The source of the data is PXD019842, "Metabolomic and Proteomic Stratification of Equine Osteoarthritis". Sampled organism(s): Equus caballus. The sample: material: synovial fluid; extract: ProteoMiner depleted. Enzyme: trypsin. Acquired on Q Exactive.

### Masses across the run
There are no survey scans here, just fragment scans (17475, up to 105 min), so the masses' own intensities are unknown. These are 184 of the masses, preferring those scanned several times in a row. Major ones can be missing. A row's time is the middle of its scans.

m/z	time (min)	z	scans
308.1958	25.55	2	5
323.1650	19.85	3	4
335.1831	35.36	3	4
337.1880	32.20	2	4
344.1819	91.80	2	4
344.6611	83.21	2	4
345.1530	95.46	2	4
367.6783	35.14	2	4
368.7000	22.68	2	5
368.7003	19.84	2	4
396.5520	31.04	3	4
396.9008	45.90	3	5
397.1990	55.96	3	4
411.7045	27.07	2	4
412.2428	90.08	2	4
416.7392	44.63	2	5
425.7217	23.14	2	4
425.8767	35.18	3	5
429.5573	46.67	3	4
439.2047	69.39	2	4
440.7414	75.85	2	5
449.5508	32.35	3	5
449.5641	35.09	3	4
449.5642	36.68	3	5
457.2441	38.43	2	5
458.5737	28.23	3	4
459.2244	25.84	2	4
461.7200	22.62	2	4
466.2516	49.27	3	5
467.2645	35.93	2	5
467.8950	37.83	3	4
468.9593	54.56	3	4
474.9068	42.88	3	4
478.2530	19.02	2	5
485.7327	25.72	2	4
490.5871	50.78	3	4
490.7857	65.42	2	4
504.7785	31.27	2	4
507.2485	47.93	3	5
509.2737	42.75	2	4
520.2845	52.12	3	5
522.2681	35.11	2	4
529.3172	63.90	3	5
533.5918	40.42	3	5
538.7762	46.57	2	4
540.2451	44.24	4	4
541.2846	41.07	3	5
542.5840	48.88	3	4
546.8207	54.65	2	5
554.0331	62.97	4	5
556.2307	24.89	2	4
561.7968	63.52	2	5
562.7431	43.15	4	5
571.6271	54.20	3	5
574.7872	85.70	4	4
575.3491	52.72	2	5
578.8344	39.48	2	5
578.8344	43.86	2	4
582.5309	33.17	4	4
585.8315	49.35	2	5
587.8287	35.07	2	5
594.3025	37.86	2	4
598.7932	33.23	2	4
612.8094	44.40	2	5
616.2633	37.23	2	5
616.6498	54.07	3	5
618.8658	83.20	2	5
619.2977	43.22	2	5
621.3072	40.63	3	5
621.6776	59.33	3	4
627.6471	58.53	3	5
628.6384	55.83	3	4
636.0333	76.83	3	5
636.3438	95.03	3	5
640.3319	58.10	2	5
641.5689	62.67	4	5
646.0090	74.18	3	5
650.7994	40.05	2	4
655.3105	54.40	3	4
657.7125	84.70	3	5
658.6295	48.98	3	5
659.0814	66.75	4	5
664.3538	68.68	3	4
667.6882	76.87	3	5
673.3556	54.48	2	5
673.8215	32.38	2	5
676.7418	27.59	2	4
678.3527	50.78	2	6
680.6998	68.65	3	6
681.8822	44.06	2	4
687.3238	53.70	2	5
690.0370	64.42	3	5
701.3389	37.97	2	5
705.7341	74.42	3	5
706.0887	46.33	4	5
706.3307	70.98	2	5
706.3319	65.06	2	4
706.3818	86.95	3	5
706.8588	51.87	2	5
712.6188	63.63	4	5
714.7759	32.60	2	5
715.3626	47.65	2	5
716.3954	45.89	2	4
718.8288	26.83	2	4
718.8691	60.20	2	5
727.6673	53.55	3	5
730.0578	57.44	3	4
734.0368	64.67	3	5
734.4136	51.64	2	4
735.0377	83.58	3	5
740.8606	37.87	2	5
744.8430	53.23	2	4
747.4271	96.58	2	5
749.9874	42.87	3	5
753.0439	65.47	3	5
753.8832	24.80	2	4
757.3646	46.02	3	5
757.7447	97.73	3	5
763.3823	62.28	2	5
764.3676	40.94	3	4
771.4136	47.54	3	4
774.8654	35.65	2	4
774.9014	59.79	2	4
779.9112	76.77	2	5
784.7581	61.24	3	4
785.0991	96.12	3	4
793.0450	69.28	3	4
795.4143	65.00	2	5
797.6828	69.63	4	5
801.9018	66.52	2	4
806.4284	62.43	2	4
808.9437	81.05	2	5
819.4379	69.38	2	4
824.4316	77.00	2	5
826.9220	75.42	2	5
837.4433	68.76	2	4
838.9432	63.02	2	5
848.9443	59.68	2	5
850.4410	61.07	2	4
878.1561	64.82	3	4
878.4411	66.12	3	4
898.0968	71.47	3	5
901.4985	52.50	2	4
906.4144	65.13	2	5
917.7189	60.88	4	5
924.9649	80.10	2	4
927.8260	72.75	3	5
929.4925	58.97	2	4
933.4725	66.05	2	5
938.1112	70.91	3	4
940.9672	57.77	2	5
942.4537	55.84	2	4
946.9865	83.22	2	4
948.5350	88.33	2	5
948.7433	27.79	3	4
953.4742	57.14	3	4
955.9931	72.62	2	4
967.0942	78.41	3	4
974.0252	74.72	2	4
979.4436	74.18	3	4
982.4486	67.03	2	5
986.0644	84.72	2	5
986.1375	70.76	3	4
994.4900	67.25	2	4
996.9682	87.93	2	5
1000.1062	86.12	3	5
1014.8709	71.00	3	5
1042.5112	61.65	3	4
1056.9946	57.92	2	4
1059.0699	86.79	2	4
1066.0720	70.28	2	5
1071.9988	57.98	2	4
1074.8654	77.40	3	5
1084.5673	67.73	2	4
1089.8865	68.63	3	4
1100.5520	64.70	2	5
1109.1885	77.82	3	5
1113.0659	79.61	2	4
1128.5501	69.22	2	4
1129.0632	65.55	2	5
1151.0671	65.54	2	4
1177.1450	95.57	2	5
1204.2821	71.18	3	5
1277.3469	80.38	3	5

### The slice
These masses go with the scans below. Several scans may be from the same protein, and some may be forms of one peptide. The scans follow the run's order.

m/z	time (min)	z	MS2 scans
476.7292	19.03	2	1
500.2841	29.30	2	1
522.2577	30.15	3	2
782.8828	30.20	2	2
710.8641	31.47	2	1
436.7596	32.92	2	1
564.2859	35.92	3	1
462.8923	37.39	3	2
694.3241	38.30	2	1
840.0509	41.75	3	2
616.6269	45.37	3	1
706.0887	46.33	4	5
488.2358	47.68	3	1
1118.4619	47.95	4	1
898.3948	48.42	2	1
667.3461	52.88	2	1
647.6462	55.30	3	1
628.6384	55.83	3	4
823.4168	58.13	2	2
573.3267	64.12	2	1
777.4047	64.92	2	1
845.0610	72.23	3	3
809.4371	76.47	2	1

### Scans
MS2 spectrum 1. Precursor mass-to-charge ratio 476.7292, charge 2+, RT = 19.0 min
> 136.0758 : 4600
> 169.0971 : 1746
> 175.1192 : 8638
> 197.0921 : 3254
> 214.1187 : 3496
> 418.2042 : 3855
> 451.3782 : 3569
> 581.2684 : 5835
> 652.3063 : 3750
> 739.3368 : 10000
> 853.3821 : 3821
Ranking:
- VNSAYQDR - confident
Annotated peaks:
- y1+, 175.1192
- y3+, 418.2042
- y4+, 581.2684
- y5+, 652.3063
- y6+, 739.3368
- y7+, 853.3821
- b2+, 214.1187
- b2-NH3+, 197.0921
- immonium Y, 136.0758

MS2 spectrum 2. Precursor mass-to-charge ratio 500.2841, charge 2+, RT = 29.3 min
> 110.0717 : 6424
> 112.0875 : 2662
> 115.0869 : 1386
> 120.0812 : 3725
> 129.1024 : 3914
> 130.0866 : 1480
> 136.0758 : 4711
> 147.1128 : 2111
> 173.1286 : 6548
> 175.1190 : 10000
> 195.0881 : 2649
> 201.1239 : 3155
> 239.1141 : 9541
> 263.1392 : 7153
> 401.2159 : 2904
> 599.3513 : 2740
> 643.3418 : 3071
Ranking:
- SLRELPER - probable
Annotated peaks:
- y1+, 175.1190
- y3+, 401.2159
- y5+, 643.3418
- b2+, 201.1239
- b5+, 599.3513
- a2+, 173.1286
- immonium R-NH3, 112.0875

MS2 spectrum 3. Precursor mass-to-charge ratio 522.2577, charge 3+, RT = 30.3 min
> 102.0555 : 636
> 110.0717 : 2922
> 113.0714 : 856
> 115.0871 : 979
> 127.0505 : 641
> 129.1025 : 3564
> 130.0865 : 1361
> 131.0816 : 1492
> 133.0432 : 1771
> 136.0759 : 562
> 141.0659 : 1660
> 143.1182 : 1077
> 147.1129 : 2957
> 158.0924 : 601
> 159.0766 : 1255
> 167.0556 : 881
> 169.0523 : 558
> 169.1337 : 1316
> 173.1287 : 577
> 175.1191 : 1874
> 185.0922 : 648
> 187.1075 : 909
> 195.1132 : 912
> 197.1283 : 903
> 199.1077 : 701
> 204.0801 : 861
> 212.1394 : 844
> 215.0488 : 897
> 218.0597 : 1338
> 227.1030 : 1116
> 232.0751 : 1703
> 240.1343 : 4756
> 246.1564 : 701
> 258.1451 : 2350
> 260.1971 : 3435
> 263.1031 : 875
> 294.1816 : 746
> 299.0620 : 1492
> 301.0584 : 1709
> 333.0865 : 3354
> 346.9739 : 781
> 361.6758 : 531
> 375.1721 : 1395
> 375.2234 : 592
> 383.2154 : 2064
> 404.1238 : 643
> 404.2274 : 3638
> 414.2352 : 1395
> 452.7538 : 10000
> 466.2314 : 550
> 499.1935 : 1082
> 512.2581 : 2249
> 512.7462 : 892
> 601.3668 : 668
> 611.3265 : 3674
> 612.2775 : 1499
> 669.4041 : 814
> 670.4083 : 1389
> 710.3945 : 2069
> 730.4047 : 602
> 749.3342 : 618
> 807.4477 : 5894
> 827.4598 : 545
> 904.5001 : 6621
Ranking:
- GTVAC(cam)GDPPVVEHAR - confident
Annotated peaks:
- y1+, 175.1191
- y2+, 246.1564
- y3+, 383.2154
- y4+, 512.2581
- y5+, 611.3265
- y6+, 710.3945
- y7+, 807.4477
- y7++, 404.2274
- y8+, 904.5001
- y8++, 452.7538
- b2+, 159.0766
- b3+, 258.1451
- y1-NH3+, 158.0924
- b2-H2O+, 141.0659
- b3-H2O+, 240.1343
- a2+, 131.0816
- int. PV-CO, 169.1337
- int. PP, 195.1132
- int. PV, 197.1283
- int. AC(cam)-CO, 204.0801
- int. C(cam)G, 218.0597
- int. AC(cam), 232.0751
- int. PPV, 294.1816
- int. C(cam)GD, 333.0865
- int. AC(cam)GD, 404.1238
- immonium E, 102.0555
- immonium H, 110.0717
- immonium C(cam), 133.0432

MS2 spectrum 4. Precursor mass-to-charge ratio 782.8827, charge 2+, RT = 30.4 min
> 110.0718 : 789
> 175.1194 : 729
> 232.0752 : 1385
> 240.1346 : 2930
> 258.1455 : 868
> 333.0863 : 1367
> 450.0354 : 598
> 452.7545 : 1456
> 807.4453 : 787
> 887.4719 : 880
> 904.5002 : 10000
The same neutral mass as scan 3, at another charge and at about the same time. Recurring here: that scan's b3+, y1+, y7+, y8+ and y8++.
Ranking:
- GTVAC(cam)GDPPVVEHAR - probable
Annotated peaks:
- y1+, 175.1194
- y7+, 807.4453
- y8+, 904.5002
- y8++, 452.7545
- b3+, 258.1455
- y8-NH3+, 887.4719
- b3-H2O+, 240.1346
- int. AC(cam), 232.0752
- int. C(cam)GD, 333.0863
- immonium H, 110.0718

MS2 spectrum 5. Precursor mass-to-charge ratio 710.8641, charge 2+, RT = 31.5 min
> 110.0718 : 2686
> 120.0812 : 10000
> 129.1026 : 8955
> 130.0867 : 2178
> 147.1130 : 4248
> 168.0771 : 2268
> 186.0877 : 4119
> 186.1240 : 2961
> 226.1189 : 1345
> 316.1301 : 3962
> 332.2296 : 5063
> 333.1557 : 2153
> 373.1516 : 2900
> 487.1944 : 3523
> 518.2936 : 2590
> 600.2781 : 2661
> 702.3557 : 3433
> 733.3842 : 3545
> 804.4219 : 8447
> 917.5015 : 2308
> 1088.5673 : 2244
Ranking:
- QGFGNIATNADGKK - confident
Annotated peaks:
- y1+, 147.1130
- y3+, 332.2296
- y5+, 518.2936
- y7+, 733.3842
- y8+, 804.4219
- y9+, 917.5015
- y11+, 1088.5673
- b2+, 186.0877
- b3+, 333.1557
- y1-H2O+, 129.1026
- y1-NH3+, 130.0867
- b2-H2O+, 168.0771
- b3-NH3+, 316.1301
- b4-NH3+, 373.1516
- b5-NH3+, 487.1944
- b6-NH3+, 600.2781
- p-NH3++, 702.3557
- int. GK, 186.1240
- immonium F, 120.0812

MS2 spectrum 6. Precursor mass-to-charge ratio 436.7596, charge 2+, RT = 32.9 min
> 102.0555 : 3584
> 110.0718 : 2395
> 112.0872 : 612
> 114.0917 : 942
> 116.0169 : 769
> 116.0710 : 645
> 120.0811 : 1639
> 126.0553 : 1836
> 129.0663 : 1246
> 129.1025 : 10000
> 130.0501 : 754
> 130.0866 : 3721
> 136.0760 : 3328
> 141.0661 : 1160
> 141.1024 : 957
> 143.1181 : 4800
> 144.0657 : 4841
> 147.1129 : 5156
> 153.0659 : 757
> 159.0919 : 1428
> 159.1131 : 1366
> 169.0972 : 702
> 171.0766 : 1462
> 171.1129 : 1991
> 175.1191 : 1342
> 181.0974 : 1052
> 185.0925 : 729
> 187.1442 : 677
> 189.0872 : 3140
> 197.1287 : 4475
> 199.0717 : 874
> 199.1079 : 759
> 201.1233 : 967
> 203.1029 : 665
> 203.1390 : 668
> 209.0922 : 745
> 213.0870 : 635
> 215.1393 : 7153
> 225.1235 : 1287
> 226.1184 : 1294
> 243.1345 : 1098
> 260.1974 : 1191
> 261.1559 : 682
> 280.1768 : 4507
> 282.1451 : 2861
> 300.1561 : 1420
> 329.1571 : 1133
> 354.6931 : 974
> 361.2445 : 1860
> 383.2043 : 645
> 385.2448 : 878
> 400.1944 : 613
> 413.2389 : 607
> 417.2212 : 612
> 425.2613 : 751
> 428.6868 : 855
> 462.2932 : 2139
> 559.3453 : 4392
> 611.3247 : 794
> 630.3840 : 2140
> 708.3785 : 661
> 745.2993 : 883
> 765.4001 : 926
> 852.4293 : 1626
Ranking:
- ELAPTTLK - confident
Annotated peaks:
- y1+, 147.1129
- y2+, 260.1974
- y3+, 361.2445
- y4+, 462.2932
- y5+, 559.3453
- y5++, 280.1768
- y6+, 630.3840
- b2+, 243.1345
- y1-H2O+, 129.1025
- y1-NH3+, 130.0866
- b2-H2O+, 225.1235
- a1+, 102.0555
- a2+, 215.1393
- int. PTT-H2O, 282.1451
- int. PTT, 300.1561
- int. PTTL, 413.2389

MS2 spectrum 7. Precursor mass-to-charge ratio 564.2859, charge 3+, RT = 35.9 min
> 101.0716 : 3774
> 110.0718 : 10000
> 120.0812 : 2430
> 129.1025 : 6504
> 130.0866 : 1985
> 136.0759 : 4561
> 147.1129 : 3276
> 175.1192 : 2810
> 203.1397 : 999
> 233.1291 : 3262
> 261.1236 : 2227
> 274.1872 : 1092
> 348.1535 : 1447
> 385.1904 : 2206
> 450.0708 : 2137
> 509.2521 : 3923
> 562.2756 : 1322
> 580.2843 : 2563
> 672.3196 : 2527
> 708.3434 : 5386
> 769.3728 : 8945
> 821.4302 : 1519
Ranking:
- GGHGVTAQLTPYSSSTK - probable
Annotated peaks:
- y1+, 147.1129
- y6+, 672.3196
- y7+, 769.3728
- y7++, 385.1904
- b6+, 509.2521
- b7+, 580.2843
- b8+, 708.3434
- b9+, 821.4302
- y1-H2O+, 129.1025
- y1-NH3+, 130.0866
- b7-H2O+, 562.2756
- int. PY-CO, 233.1291
- int. PY, 261.1236
- int. PYS, 348.1535
- immonium Q, 101.0716
- immonium H, 110.0718
- immonium Y, 136.0759

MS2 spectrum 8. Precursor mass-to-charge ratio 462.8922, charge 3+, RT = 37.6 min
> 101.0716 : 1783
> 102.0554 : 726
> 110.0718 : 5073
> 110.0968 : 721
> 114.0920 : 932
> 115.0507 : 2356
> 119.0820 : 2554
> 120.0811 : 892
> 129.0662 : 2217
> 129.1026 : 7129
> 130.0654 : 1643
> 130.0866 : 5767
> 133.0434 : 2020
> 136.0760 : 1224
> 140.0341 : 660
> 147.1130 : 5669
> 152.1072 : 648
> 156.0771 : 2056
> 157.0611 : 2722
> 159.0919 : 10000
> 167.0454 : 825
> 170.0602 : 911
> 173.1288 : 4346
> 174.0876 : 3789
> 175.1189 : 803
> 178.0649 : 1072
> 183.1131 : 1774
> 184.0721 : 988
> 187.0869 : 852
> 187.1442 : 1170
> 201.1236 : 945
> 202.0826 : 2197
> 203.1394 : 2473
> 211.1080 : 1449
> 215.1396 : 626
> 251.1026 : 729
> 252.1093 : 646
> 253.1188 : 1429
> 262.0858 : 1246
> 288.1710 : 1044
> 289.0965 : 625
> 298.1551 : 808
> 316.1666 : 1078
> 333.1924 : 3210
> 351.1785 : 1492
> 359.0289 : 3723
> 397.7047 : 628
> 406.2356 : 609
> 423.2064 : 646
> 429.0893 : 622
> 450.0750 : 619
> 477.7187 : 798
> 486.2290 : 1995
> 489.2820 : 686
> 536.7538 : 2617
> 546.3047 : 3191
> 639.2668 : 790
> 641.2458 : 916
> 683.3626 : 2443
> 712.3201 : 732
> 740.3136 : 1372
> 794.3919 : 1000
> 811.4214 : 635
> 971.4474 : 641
Ranking:
- NSLTC(cam)QHGGVWK - confident
Annotated peaks:
- y1+, 147.1130
- y2+, 333.1924
- y4+, 489.2820
- y5+, 546.3047
- y6+, 683.3626
- y7+, 811.4214
- y8+, 971.4474
- y8++, 486.2290
- y9++, 536.7538
- b2+, 202.0826
- y1-H2O+, 129.1026
- y1-NH3+, 130.0866
- y2-NH3+, 316.1666
- y7-NH3+, 794.3919
- y7-NH3++, 397.7047
- y8-NH3++, 477.7187
- b2-H2O+, 184.0721
- a2+, 174.0876
- int. GG, 115.0507
- int. SL-CO, 173.1288
- int. SL-H2O, 183.1131
- int. LT-CO, 187.1442
- int. SL, 201.1236
- int. LT, 215.1396
- int. HGG, 252.1093
- int. TC(cam), 262.0858
- int. C(cam)Q, 289.0965
- int. HGGV, 351.1785
- immonium Q, 101.0716
- immonium H, 110.0718
- immonium C(cam), 133.0434
- immonium W, 159.0919

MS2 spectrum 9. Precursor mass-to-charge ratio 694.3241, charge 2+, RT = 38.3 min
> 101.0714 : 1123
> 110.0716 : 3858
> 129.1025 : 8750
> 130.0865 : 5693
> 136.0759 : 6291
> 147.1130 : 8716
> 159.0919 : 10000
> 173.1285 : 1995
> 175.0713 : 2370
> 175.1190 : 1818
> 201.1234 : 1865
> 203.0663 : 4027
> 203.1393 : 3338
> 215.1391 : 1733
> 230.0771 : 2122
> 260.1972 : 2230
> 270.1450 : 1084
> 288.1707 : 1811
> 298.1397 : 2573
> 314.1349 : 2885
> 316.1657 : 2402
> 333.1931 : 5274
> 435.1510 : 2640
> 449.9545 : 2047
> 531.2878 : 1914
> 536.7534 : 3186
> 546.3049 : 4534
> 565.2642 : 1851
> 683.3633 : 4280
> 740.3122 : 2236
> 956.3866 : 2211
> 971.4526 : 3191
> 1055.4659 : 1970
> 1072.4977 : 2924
Against scan 8, this peptide measures about 0.98 Da heavier. The peaks in common include that scan's y1+, y2+, y5+, y6+, y8+ and y9++. Moved by the same mass: scan 8's b2+ to 203.0663.
Ranking:
- N(deam)SLTC(cam)QHGGVWK - confident
Annotated peaks:
- y1+, 147.1130
- y2+, 333.1931
- y5+, 546.3049
- y6+, 683.3633
- y8+, 971.4526
- y9+, 1072.4977
- y9++, 536.7534
- b2+, 203.0663
- b9+, 956.3866
- b10+, 1055.4659
- y1-H2O+, 129.1025
- y1-NH3+, 130.0865
- y2-NH3+, 316.1657
- b3-H2O+, 298.1397
- a2+, 175.0713
- int. SL-CO, 173.1285
- int. SL, 201.1234
- int. LT, 215.1391
- immonium Q, 101.0714
- immonium H, 110.0716
- immonium W, 159.0919

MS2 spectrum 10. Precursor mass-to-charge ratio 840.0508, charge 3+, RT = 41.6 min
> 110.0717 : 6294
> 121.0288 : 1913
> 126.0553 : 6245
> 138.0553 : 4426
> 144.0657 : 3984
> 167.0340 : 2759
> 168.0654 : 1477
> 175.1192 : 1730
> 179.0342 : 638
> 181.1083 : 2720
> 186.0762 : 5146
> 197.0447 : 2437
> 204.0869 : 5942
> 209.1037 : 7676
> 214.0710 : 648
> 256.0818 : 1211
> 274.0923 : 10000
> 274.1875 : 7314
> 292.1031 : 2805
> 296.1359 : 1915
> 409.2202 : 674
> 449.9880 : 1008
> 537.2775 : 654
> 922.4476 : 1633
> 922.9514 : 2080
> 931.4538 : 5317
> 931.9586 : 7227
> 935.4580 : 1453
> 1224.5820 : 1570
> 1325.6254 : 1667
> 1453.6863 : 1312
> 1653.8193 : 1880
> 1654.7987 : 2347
Ranking:
- HASLQTTSTGSGPFTDVR with O-linked sugar of composition HexNAc1Hex1NeuAc1 (+656.228 Da) (unlocalised) - probable
Annotated peaks:
- y1+, 175.1192
- y2+, 274.1875
- y9+, 935.4580
- y12+, 1224.5820
- y13+, 1325.6254
- y14+, 1453.6863
- y16+, 1653.8193
- b2+, 209.1037
- b3+, 296.1359
- b4+, 409.2202
- b5+, 537.2775
- a2+, 181.1083
- oxonium HexNAc fragment, 138.0553
- oxonium HexNAc fragment, 144.0657
- oxonium HexNAc-2H2O, 168.0654
- oxonium HexNAc-H2O, 186.0762
- oxonium HexNAc, 204.0869
- oxonium NeuAc-H2O, 274.0923
- oxonium NeuAc, 292.1031
- Y0++, 931.4538
- immonium H, 110.0717
- Y0++ isotope, 931.9586

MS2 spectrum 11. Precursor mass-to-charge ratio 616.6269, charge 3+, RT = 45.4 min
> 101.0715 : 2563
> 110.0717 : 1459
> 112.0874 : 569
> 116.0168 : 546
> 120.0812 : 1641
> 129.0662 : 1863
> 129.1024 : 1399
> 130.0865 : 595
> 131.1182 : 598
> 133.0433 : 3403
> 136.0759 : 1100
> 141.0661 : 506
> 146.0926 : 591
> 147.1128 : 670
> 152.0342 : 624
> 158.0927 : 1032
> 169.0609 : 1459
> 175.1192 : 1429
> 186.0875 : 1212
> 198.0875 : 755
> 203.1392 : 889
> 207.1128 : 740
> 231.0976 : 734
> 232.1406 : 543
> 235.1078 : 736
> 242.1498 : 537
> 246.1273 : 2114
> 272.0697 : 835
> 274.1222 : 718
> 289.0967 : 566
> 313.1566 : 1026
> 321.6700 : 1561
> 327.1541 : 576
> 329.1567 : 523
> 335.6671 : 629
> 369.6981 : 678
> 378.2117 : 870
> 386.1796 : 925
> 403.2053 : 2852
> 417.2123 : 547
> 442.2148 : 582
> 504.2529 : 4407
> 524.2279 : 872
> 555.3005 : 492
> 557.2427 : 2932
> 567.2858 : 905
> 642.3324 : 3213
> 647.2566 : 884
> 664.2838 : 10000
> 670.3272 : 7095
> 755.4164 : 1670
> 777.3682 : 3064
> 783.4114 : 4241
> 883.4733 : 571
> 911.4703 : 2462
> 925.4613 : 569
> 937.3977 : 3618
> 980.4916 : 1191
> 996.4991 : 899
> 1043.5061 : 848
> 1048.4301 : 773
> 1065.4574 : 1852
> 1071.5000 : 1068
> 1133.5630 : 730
Ranking:
- DNRGNLLQC(cam)IC(cam)TGNGR - confident
Annotated peaks:
- y1+, 175.1192
- y2+, 232.1406
- y4+, 403.2053
- y5+, 504.2529
- y6+, 664.2838
- y7+, 777.3682
- y8+, 937.3977
- y9+, 1065.4574
- b3+, 386.1796
- b5+, 557.2427
- b6+, 670.3272
- b6++, 335.6671
- b7+, 783.4114
- b8+, 911.4703
- b9+, 1071.5000
- y1-NH3+, 158.0927
- y3-NH3+, 329.1567
- y6-NH3+, 647.2566
- y9-NH3+, 1048.4301
- y9-H2O++, 524.2279
- b6-NH3++, 327.1541
- a6+, 642.3324
- a7+, 755.4164
- a8+, 883.4733
- a9+, 1043.5061
- int. LQ, 242.1498
- int. C(cam)I-CO, 246.1273
- int. C(cam)I, 274.1222
- int. QC(cam), 289.0967
- int. NRGN, 442.2148
- immonium Q, 101.0715
- immonium R-NH3, 112.0874
- immonium C(cam), 133.0433

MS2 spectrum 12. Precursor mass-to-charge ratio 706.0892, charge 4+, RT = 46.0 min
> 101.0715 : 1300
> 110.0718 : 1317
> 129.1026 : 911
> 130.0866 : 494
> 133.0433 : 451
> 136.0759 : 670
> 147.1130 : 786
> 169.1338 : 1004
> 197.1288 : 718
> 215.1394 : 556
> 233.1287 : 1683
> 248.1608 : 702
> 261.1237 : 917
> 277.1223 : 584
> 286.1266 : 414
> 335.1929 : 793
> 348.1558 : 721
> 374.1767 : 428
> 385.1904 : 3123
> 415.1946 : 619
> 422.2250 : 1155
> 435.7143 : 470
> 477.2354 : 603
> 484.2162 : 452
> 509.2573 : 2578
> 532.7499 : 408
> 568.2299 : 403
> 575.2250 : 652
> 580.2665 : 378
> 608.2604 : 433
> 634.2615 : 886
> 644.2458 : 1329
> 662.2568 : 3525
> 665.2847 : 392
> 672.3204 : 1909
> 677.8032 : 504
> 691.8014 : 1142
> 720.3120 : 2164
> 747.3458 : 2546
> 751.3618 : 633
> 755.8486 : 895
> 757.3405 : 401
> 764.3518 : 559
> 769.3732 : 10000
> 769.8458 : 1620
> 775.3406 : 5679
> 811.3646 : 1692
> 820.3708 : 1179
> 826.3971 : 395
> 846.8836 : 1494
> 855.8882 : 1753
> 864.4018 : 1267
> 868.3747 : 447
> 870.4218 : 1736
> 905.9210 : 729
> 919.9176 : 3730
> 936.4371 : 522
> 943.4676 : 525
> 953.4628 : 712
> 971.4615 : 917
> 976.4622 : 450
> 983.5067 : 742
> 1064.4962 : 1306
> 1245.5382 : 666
Compared with scan 7, the neutral mass is about 1130.49 Da heavier. Shared peaks include scan 7's y1+, y6+, y7+ and y7++.
Ranking:
- REEC(cam)SIPVC(cam)GGHGVTAQLTPYSSSTK - confident
Annotated peaks:
- y1+, 147.1130
- y2+, 248.1608
- y3+, 335.1929
- y4+, 422.2250
- y5+, 509.2573
- y6+, 672.3204
- y7+, 769.3732
- y7++, 385.1904
- y8+, 870.4218
- y8++, 435.7143
- y9+, 983.5067
- b3+, 415.1946
- b4+, 575.2250
- b5+, 662.2568
- b6+, 775.3406
- b8+, 971.4615
- b11+, 1245.5382
- b12++, 691.8014
- b13++, 720.3120
- b14++, 769.8458
- b15++, 820.3708
- b16++, 855.8882
- b17++, 919.9176
- b18++, 976.4622
- y1-H2O+, 129.1026
- y1-NH3+, 130.0866
- y7-H2O+, 751.3618
- b5-H2O+, 644.2458
- b15-H2O++, 811.3646
- b16-H2O++, 846.8836
- a5+, 634.2615
- a6+, 747.3458
- a8+, 943.4676
- int. PV-CO, 169.1338
- int. PV, 197.1288
- int. LT, 215.1394
- int. PY-CO, 233.1287
- int. PY, 261.1237
- int. PYS, 348.1558
- int. PVC(cam)GGH, 608.2604
- immonium Q, 101.0715
- immonium H, 110.0718
- immonium C(cam), 133.0433
- immonium Y, 136.0759

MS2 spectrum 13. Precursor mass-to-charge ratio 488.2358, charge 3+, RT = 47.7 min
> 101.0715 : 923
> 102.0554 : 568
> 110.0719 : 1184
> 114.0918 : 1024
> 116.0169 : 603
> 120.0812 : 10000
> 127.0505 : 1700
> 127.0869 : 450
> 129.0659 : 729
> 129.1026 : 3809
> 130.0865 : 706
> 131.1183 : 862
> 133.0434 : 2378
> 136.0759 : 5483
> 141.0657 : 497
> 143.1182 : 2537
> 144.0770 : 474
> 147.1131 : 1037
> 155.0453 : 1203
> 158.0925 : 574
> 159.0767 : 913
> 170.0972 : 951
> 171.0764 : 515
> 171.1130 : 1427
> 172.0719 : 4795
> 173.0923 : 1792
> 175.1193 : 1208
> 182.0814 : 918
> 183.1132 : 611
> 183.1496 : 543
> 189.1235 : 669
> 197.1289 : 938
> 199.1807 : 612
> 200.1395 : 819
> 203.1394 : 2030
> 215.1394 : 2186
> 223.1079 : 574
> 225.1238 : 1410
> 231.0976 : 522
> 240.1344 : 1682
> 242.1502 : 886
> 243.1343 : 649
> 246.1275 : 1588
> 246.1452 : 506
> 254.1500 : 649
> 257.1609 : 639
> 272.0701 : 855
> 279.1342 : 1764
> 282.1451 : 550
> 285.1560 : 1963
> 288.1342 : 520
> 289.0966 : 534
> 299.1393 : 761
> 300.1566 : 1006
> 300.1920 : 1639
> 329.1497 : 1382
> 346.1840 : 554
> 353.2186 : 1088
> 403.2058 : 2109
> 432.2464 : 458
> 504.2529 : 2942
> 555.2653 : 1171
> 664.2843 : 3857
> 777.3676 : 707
Compared with scan 11, the neutral mass is about 385.17 Da lighter. Recurring here: that scan's y1+, y4+, y5+, y6+ and y7+. Shifted by that mass: scan 11's b5+ to 172.0719 (b2+ here), b6+ to 285.1560 (b3+ here).
Ranking:
- GNLLQC(cam)IC(cam)TGNGR - confident
Annotated peaks:
- y1+, 175.1193
- y3+, 346.1840
- y4+, 403.2058
- y5+, 504.2529
- y6+, 664.2843
- y7+, 777.3676
- b2+, 172.0719
- b3+, 285.1560
- y1-NH3+, 158.0925
- b2-NH3+, 155.0453
- a2+, 144.0770
- a3+, 257.1609
- immonium Q, 101.0715
- immonium C(cam), 133.0434

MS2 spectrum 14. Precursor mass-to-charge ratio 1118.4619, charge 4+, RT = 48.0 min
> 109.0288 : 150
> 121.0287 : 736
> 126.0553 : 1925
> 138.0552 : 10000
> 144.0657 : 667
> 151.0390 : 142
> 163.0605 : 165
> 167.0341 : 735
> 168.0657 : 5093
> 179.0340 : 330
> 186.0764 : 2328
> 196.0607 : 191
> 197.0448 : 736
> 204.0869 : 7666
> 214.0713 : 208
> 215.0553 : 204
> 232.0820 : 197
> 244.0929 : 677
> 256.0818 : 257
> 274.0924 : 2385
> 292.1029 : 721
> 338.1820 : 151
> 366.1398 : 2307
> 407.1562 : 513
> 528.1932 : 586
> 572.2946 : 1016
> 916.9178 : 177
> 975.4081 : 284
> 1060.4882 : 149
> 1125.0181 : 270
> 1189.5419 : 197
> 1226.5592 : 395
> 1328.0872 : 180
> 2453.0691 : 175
Ranking:
- DQYITPENVTIQC(cam)DPHYR carrying about 2222 Da of N-glycan of unsettled composition - probable
Annotated peaks:
- y2+, 338.1820
- y4+, 572.2946
- y7+, 975.4081
- y9+, 1189.5419
- b2+, 244.0929
- b3+, 407.1562
- b9+, 1060.4882
- oxonium HexNAc fragment, 138.0552
- oxonium HexNAc fragment, 144.0657
- oxonium HexNAc-2H2O, 168.0657
- oxonium HexNAc-H2O, 186.0764
- oxonium HexNAc, 204.0869
- oxonium NeuAc-H2O, 274.0924
- oxonium NeuAc, 292.1029
- oxonium HexHexNAc, 366.1398
- oxonium Hex2HexNAc, 528.1932
- Y0++, 1125.0181
- Y1++, 1226.5592
- Y2++, 1328.0872

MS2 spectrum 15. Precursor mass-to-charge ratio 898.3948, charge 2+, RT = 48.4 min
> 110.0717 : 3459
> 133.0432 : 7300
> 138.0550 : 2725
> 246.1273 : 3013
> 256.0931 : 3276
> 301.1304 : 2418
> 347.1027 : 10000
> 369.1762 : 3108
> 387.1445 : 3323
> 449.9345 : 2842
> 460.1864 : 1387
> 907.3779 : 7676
Ranking:
- GEC(cam)LITQSPPYYHC(cam)A - probable
Annotated peaks:
- y3+, 387.1445
- y7+, 907.3779
- b3+, 347.1027
- b4+, 460.1864
- int. YH, 301.1304
- immonium H, 110.0717
- immonium C(cam), 133.0432

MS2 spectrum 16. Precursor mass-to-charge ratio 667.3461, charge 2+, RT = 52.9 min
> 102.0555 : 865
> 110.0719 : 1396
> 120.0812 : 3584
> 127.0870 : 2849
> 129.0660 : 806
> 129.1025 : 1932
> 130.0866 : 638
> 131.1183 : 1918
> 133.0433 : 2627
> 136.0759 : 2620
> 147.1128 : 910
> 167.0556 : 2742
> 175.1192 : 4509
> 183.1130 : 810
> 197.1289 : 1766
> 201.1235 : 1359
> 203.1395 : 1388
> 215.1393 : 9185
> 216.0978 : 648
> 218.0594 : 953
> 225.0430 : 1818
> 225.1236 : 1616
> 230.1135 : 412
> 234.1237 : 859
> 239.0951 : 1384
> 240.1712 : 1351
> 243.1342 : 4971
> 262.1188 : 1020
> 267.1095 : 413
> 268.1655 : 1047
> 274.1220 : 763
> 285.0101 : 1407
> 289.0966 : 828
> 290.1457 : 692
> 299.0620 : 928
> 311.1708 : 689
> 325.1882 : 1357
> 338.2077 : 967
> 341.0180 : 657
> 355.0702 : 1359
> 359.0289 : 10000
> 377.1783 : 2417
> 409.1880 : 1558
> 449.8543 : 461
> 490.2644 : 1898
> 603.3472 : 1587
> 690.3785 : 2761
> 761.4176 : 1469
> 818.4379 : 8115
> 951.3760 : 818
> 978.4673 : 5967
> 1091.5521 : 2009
Ranking:
- ELLC(cam)GASLISDR - confident
Annotated peaks:
- y1+, 175.1192
- y2+, 290.1457
- y3+, 377.1783
- y4+, 490.2644
- y5+, 603.3472
- y6+, 690.3785
- y7+, 761.4176
- y8+, 818.4379
- y9+, 978.4673
- y10+, 1091.5521
- b2+, 243.1342
- b2-H2O+, 225.1236
- b3-H2O+, 338.2077
- a1+, 102.0555
- a2+, 215.1393
- int. GA, 129.0660
- int. SL-H2O, 183.1130
- int. SL, 201.1235
- int. GAS, 216.0978
- int. C(cam)G, 218.0594
- int. LC(cam), 274.1220
- int. C(cam)GA, 289.0966
- immonium C(cam), 133.0433

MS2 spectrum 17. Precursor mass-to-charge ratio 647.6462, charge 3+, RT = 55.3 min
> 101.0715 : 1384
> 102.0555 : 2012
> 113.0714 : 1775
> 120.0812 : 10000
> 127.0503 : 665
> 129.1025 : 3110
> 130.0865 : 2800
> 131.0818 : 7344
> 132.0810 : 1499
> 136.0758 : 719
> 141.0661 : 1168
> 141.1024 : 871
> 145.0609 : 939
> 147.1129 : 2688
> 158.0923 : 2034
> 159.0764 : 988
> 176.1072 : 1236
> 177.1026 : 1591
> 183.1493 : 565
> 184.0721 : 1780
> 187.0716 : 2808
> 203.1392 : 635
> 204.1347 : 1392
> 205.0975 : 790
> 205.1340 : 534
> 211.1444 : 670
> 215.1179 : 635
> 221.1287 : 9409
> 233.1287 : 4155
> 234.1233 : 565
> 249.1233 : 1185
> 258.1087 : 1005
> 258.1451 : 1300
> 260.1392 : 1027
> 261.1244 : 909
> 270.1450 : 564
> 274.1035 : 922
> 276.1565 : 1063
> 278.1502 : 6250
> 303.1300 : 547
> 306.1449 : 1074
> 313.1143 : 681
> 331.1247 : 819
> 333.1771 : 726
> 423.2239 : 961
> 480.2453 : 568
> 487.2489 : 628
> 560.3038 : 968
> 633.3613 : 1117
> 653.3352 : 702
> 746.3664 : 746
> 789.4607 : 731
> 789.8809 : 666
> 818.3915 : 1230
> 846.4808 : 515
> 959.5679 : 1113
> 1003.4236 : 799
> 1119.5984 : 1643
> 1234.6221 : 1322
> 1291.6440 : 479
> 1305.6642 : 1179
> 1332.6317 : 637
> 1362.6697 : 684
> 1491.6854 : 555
Ranking:
- (cam)-TFGSGEADC(cam)GLRPLFEK - probable
Annotated peaks:
- y1+, 147.1129
- y2+, 276.1565
- y3+, 423.2239
- y5+, 633.3613
- y6+, 789.4607
- y8+, 959.5679
- y9+, 1119.5984
- y9++, 560.3038
- y10+, 1234.6221
- y11+, 1305.6642
- y11++, 653.3352
- y13++, 746.3664
- y14++, 789.8809
- y15++, 818.3915
- b1+, 159.0764
- b2+, 306.1449
- y1-H2O+, 129.1025
- y1-NH3+, 130.0865
- y2-H2O+, 258.1451
- a1+, 131.0818
- a2+, 278.1502
- int. GS-H2O, 127.0503
- int. GS, 145.0609
- int. FG-CO, 177.1026
- int. PL-CO, 183.1493
- int. GE, 187.0716
- int. FG, 205.0975
- int. PL, 211.1444
- int. GEA, 258.1087
- int. SGE, 274.1035
- int. GSGE, 331.1247
- immonium E, 102.0555
- immonium F, 120.0812

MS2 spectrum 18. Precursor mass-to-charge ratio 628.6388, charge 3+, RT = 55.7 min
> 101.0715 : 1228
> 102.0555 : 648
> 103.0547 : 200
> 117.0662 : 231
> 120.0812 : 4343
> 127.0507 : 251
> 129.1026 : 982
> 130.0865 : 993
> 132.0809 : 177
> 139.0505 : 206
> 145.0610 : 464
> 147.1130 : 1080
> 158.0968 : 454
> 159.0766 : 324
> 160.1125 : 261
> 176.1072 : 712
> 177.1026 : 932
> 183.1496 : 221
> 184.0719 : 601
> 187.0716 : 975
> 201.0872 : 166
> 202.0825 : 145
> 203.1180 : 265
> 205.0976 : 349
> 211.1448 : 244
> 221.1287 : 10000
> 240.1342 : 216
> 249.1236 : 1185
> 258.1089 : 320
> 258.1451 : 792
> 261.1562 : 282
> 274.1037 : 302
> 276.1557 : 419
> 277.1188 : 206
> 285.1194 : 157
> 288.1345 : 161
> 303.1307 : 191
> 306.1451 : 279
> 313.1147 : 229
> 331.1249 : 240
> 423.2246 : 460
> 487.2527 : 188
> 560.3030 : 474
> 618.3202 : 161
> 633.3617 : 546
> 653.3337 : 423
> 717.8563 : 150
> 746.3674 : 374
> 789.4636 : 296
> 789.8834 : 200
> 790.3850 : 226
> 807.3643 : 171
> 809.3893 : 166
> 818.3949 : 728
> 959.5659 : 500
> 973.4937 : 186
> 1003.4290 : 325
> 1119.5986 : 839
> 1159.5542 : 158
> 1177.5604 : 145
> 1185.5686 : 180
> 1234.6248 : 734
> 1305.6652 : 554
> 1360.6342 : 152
Relative to scan 17, this peptide measures about 57.02 Da lighter. Recurring here: that scan's y9+, y9++, y10+, y11+, y11++, y13++, y14++ and y15++. Shifted by that mass: that scan's b2+ to 249.1236.
Ranking:
- TFGSGEADC(cam)GLRPLFEK - confident
Annotated peaks:
- y1+, 147.1130
- y2+, 276.1557
- y3+, 423.2246
- y5+, 633.3617
- y6+, 789.4636
- y8+, 959.5659
- y9+, 1119.5986
- y9++, 560.3030
- y10+, 1234.6248
- y11+, 1305.6652
- y11++, 653.3337
- y12++, 717.8563
- y13++, 746.3674
- y14++, 789.8834
- y15++, 818.3949
- b2+, 249.1236
- b3+, 306.1451
- y1-H2O+, 129.1026
- y1-NH3+, 130.0865
- y2-H2O+, 258.1451
- y15-H2O++, 809.3893
- b3-H2O+, 288.1345
- a2+, 221.1287
- int. GS-CO, 117.0662
- int. GS-H2O, 127.0507
- int. GS, 145.0610
- int. GE-CO, 159.0766
- int. FG-CO, 177.1026
- int. PL-CO, 183.1496
- int. GSG-H2O, 184.0719
- int. GE, 187.0716
- int. EA, 201.0872
- int. GSG, 202.0825
- int. FG, 205.0976
- int. PL, 211.1448
- int. GEA, 258.1089
- int. SGE, 274.1037
- int. FE, 277.1188
- int. GSGE, 331.1249
- int. PLFE, 487.2527
- immonium E, 102.0555
- immonium F, 120.0812
- y14++ isotope, 790.3850

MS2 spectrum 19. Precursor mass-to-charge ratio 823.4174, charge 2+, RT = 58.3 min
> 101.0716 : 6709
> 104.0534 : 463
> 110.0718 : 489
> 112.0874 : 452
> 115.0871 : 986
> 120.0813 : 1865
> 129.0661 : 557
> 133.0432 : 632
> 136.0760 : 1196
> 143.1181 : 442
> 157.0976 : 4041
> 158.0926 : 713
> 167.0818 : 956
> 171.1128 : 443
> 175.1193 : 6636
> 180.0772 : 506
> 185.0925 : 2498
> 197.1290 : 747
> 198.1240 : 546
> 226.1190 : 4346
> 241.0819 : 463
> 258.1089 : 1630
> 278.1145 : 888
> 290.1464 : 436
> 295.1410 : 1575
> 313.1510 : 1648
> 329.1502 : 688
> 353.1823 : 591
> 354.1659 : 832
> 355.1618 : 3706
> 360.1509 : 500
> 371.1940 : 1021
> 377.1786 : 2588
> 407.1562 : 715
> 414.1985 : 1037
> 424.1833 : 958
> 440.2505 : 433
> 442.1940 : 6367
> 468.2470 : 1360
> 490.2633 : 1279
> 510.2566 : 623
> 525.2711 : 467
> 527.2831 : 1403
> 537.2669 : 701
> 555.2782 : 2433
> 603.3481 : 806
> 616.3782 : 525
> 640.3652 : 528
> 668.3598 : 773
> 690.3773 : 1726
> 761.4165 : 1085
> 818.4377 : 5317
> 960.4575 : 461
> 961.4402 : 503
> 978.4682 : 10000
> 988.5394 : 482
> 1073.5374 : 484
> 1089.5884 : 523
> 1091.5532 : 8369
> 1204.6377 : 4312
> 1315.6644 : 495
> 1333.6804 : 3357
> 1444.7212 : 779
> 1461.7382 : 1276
Against scan 16, the neutral mass is about 312.14 Da heavier. Recurring here: that scan's y3+, y4+, y5+, y6+, y7+, y8+, y9+ and y10+. Shifted by that mass: scan 16's b2+ to 555.2782 (b5+ here).
Ranking:
- SPQELLC(cam)GASLISDR - confident
Annotated peaks:
- y1+, 175.1193
- y2+, 290.1464
- y3+, 377.1786
- y4+, 490.2633
- y5+, 603.3481
- y6+, 690.3773
- y7+, 761.4165
- y8+, 818.4377
- y9+, 978.4682
- y10+, 1091.5532
- y11+, 1204.6377
- y12+, 1333.6804
- y13+, 1461.7382
- b2+, 185.0925
- b3+, 313.1510
- b4+, 442.1940
- b5+, 555.2782
- b6+, 668.3598
- y1-NH3+, 158.0926
- y3-NH3+, 360.1509
- y9-H2O+, 960.4575
- y9-NH3+, 961.4402
- y10-H2O+, 1073.5374
- y12-H2O+, 1315.6644
- y13-NH3+, 1444.7212
- b2-H2O+, 167.0818
- b3-H2O+, 295.1410
- b4-H2O+, 424.1833
- b5-H2O+, 537.2669
- a2+, 157.0976
- a4+, 414.1985
- a5+, 527.2831
- a6+, 640.3652
- int. GA, 129.0661
- int. PQ-CO, 198.1240
- int. PQ, 226.1190
- int. QE, 258.1089
- int. QEL-H2O, 353.1823
- int. PQE, 355.1618
- int. QEL, 371.1940
- int. PQEL, 468.2470
- immonium Q, 101.0716
- immonium R-NH3, 112.0874
- immonium C(cam), 133.0432

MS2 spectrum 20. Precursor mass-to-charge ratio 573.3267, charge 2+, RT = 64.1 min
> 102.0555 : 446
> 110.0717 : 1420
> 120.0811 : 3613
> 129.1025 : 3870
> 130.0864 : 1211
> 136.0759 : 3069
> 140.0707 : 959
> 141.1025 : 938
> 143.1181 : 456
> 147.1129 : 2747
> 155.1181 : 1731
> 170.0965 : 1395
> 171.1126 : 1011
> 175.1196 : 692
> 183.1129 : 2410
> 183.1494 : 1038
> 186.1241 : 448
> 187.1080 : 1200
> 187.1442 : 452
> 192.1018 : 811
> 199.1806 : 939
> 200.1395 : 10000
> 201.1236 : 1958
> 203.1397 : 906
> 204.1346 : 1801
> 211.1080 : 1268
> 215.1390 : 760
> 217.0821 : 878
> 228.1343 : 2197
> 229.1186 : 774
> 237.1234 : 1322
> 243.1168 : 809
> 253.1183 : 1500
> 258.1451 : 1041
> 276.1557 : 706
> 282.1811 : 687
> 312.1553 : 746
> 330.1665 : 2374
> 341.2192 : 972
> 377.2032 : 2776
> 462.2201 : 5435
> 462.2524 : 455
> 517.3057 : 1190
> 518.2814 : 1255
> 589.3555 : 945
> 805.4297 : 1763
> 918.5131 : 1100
Ranking:
- NLLTDLVTEK - confident
Annotated peaks:
- y1+, 147.1129
- y2+, 276.1557
- y3+, 377.2032
- y5+, 589.3555
- y7+, 805.4297
- y8+, 918.5131
- b2+, 228.1343
- b3+, 341.2192
- y1-H2O+, 129.1025
- y1-NH3+, 130.0864
- y2-H2O+, 258.1451
- b2-NH3+, 211.1080
- a2+, 200.1395
- int. LTD-H2O, 312.1553
- int. LTD, 330.1665
- immonium E, 102.0555

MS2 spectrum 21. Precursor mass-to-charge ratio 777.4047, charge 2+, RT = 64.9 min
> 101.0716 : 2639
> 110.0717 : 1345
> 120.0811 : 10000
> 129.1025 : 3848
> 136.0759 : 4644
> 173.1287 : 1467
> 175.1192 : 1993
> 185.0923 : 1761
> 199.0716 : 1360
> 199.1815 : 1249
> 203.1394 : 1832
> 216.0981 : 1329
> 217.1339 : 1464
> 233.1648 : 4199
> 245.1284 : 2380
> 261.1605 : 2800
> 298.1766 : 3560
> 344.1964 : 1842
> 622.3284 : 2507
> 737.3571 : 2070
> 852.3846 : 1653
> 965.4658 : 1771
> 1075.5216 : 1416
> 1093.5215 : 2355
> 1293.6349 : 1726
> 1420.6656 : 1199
Ranking:
- IFTVQLDDYLNGR - confident
Annotated peaks:
- y1+, 175.1192
- y5+, 622.3284
- y6+, 737.3571
- y7+, 852.3846
- y8+, 965.4658
- y9+, 1093.5215
- y11+, 1293.6349
- b2+, 261.1605
- y9-H2O+, 1075.5216
- b3-H2O+, 344.1964
- a2+, 233.1648
- immonium Q, 101.0716
- immonium F, 120.0811
- immonium Y, 136.0759

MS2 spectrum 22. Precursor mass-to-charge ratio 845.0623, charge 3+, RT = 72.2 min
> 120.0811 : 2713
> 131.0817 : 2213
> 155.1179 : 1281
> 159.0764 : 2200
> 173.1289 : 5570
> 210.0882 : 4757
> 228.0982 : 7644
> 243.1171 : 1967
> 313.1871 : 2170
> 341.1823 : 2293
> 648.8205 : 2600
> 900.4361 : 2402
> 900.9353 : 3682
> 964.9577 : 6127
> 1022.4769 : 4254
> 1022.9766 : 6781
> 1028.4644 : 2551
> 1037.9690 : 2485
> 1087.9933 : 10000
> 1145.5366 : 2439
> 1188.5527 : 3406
Ranking: no peptide assigned

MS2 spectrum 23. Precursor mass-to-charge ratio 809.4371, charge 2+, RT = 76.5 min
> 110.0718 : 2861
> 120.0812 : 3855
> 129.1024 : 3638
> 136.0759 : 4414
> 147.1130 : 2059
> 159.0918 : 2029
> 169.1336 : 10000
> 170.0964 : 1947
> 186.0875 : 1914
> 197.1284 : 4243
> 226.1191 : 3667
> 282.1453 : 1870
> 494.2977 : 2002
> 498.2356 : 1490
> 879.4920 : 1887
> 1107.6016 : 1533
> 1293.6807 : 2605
Ranking:
- GAPVWDLGNTLSFLK - probable
Annotated peaks:
- y1+, 147.1130
- y4+, 494.2977
- y8+, 879.4920
- y10+, 1107.6016
- y11+, 1293.6807
- b3+, 226.1191
- y1-H2O+, 129.1024
- int. PVWD, 498.2356
- immonium F, 120.0812
- immonium W, 159.0918

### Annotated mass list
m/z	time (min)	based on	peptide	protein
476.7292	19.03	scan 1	VNSAYQDR	ACAN
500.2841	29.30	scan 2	SLRELPER	C8A
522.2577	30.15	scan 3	GTVAC(cam)GDPPVVEHAR	ACAN
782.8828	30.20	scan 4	GTVAC(cam)GDPPVVEHAR	ACAN
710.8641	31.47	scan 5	QGFGNIATNADGKK	FGB
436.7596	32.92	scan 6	ELAPTTLK	Uncharacterized protein (A0A9L0SX36)
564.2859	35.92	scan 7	GGHGVTAQLTPYSSSTK	Prothrombin (F7BFJ1)
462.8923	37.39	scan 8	NSLTC(cam)QHGGVWK	C4BPA
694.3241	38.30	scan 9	N(deam)SLTC(cam)QHGGVWK	C4BPA
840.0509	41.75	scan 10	HASLQTTSTGSGPFTDVR with O-linked sugar of composition HexNAc1Hex1NeuAc1 (+656.228 Da) (unlocalised)	FN1
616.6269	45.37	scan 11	DNRGNLLQC(cam)IC(cam)TGNGR	FN1
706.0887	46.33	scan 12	REEC(cam)SIPVC(cam)GGHGVTAQLTPYSSSTK	Prothrombin (F7BFJ1)
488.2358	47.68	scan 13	GNLLQC(cam)IC(cam)TGNGR	FN1
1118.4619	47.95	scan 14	DQYITPENVTIQC(cam)DPHYR plus an N-glycan near 2222 Da; its composition is open	C4BPA
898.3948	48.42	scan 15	GEC(cam)LITQSPPYYHC(cam)A	HABP2
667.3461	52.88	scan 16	ELLC(cam)GASLISDR	Prothrombin (F7BFJ1)
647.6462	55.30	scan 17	(cam)-TFGSGEADC(cam)GLRPLFEK	Prothrombin (F7BFJ1)
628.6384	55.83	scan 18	TFGSGEADC(cam)GLRPLFEK	Prothrombin (F7BFJ1)
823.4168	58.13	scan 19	SPQELLC(cam)GASLISDR	Prothrombin (F7BFJ1)
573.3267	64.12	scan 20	NLLTDLVTEK	Pregnancy zone protein (F6REX3)
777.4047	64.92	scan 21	IFTVQLDDYLNGR	GSN
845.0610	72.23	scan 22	unassigned	-
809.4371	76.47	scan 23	GAPVWDLGNTLSFLK	QSOX1

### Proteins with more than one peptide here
- Scans 1, 3 and 4: 2 peptides of Aggrecan core protein (ACAN, F7C3C6). These scans cover residues 96-103 and 2578-2592 of its 2665 residues.
- Scans 7, 12, 16, 17, 18 and 19: 5 peptides of Prothrombin (F2, F7BFJ1). These scans cover residues 179-204, 328-344 and 385-399 of its 622 residues.
- Scans 8, 9 and 14: 2 peptides of Complement component 4 binding protein alpha (C4BPA, A0A3Q2HVB6). These scans cover residues 210-221 and 616-633 of its 714 residues.
- Scans 10, 11 and 13: 3 peptides of Fibronectin (FN1, Q28377). These scans cover residues 250-265 and 273-290 of its 2477 residues.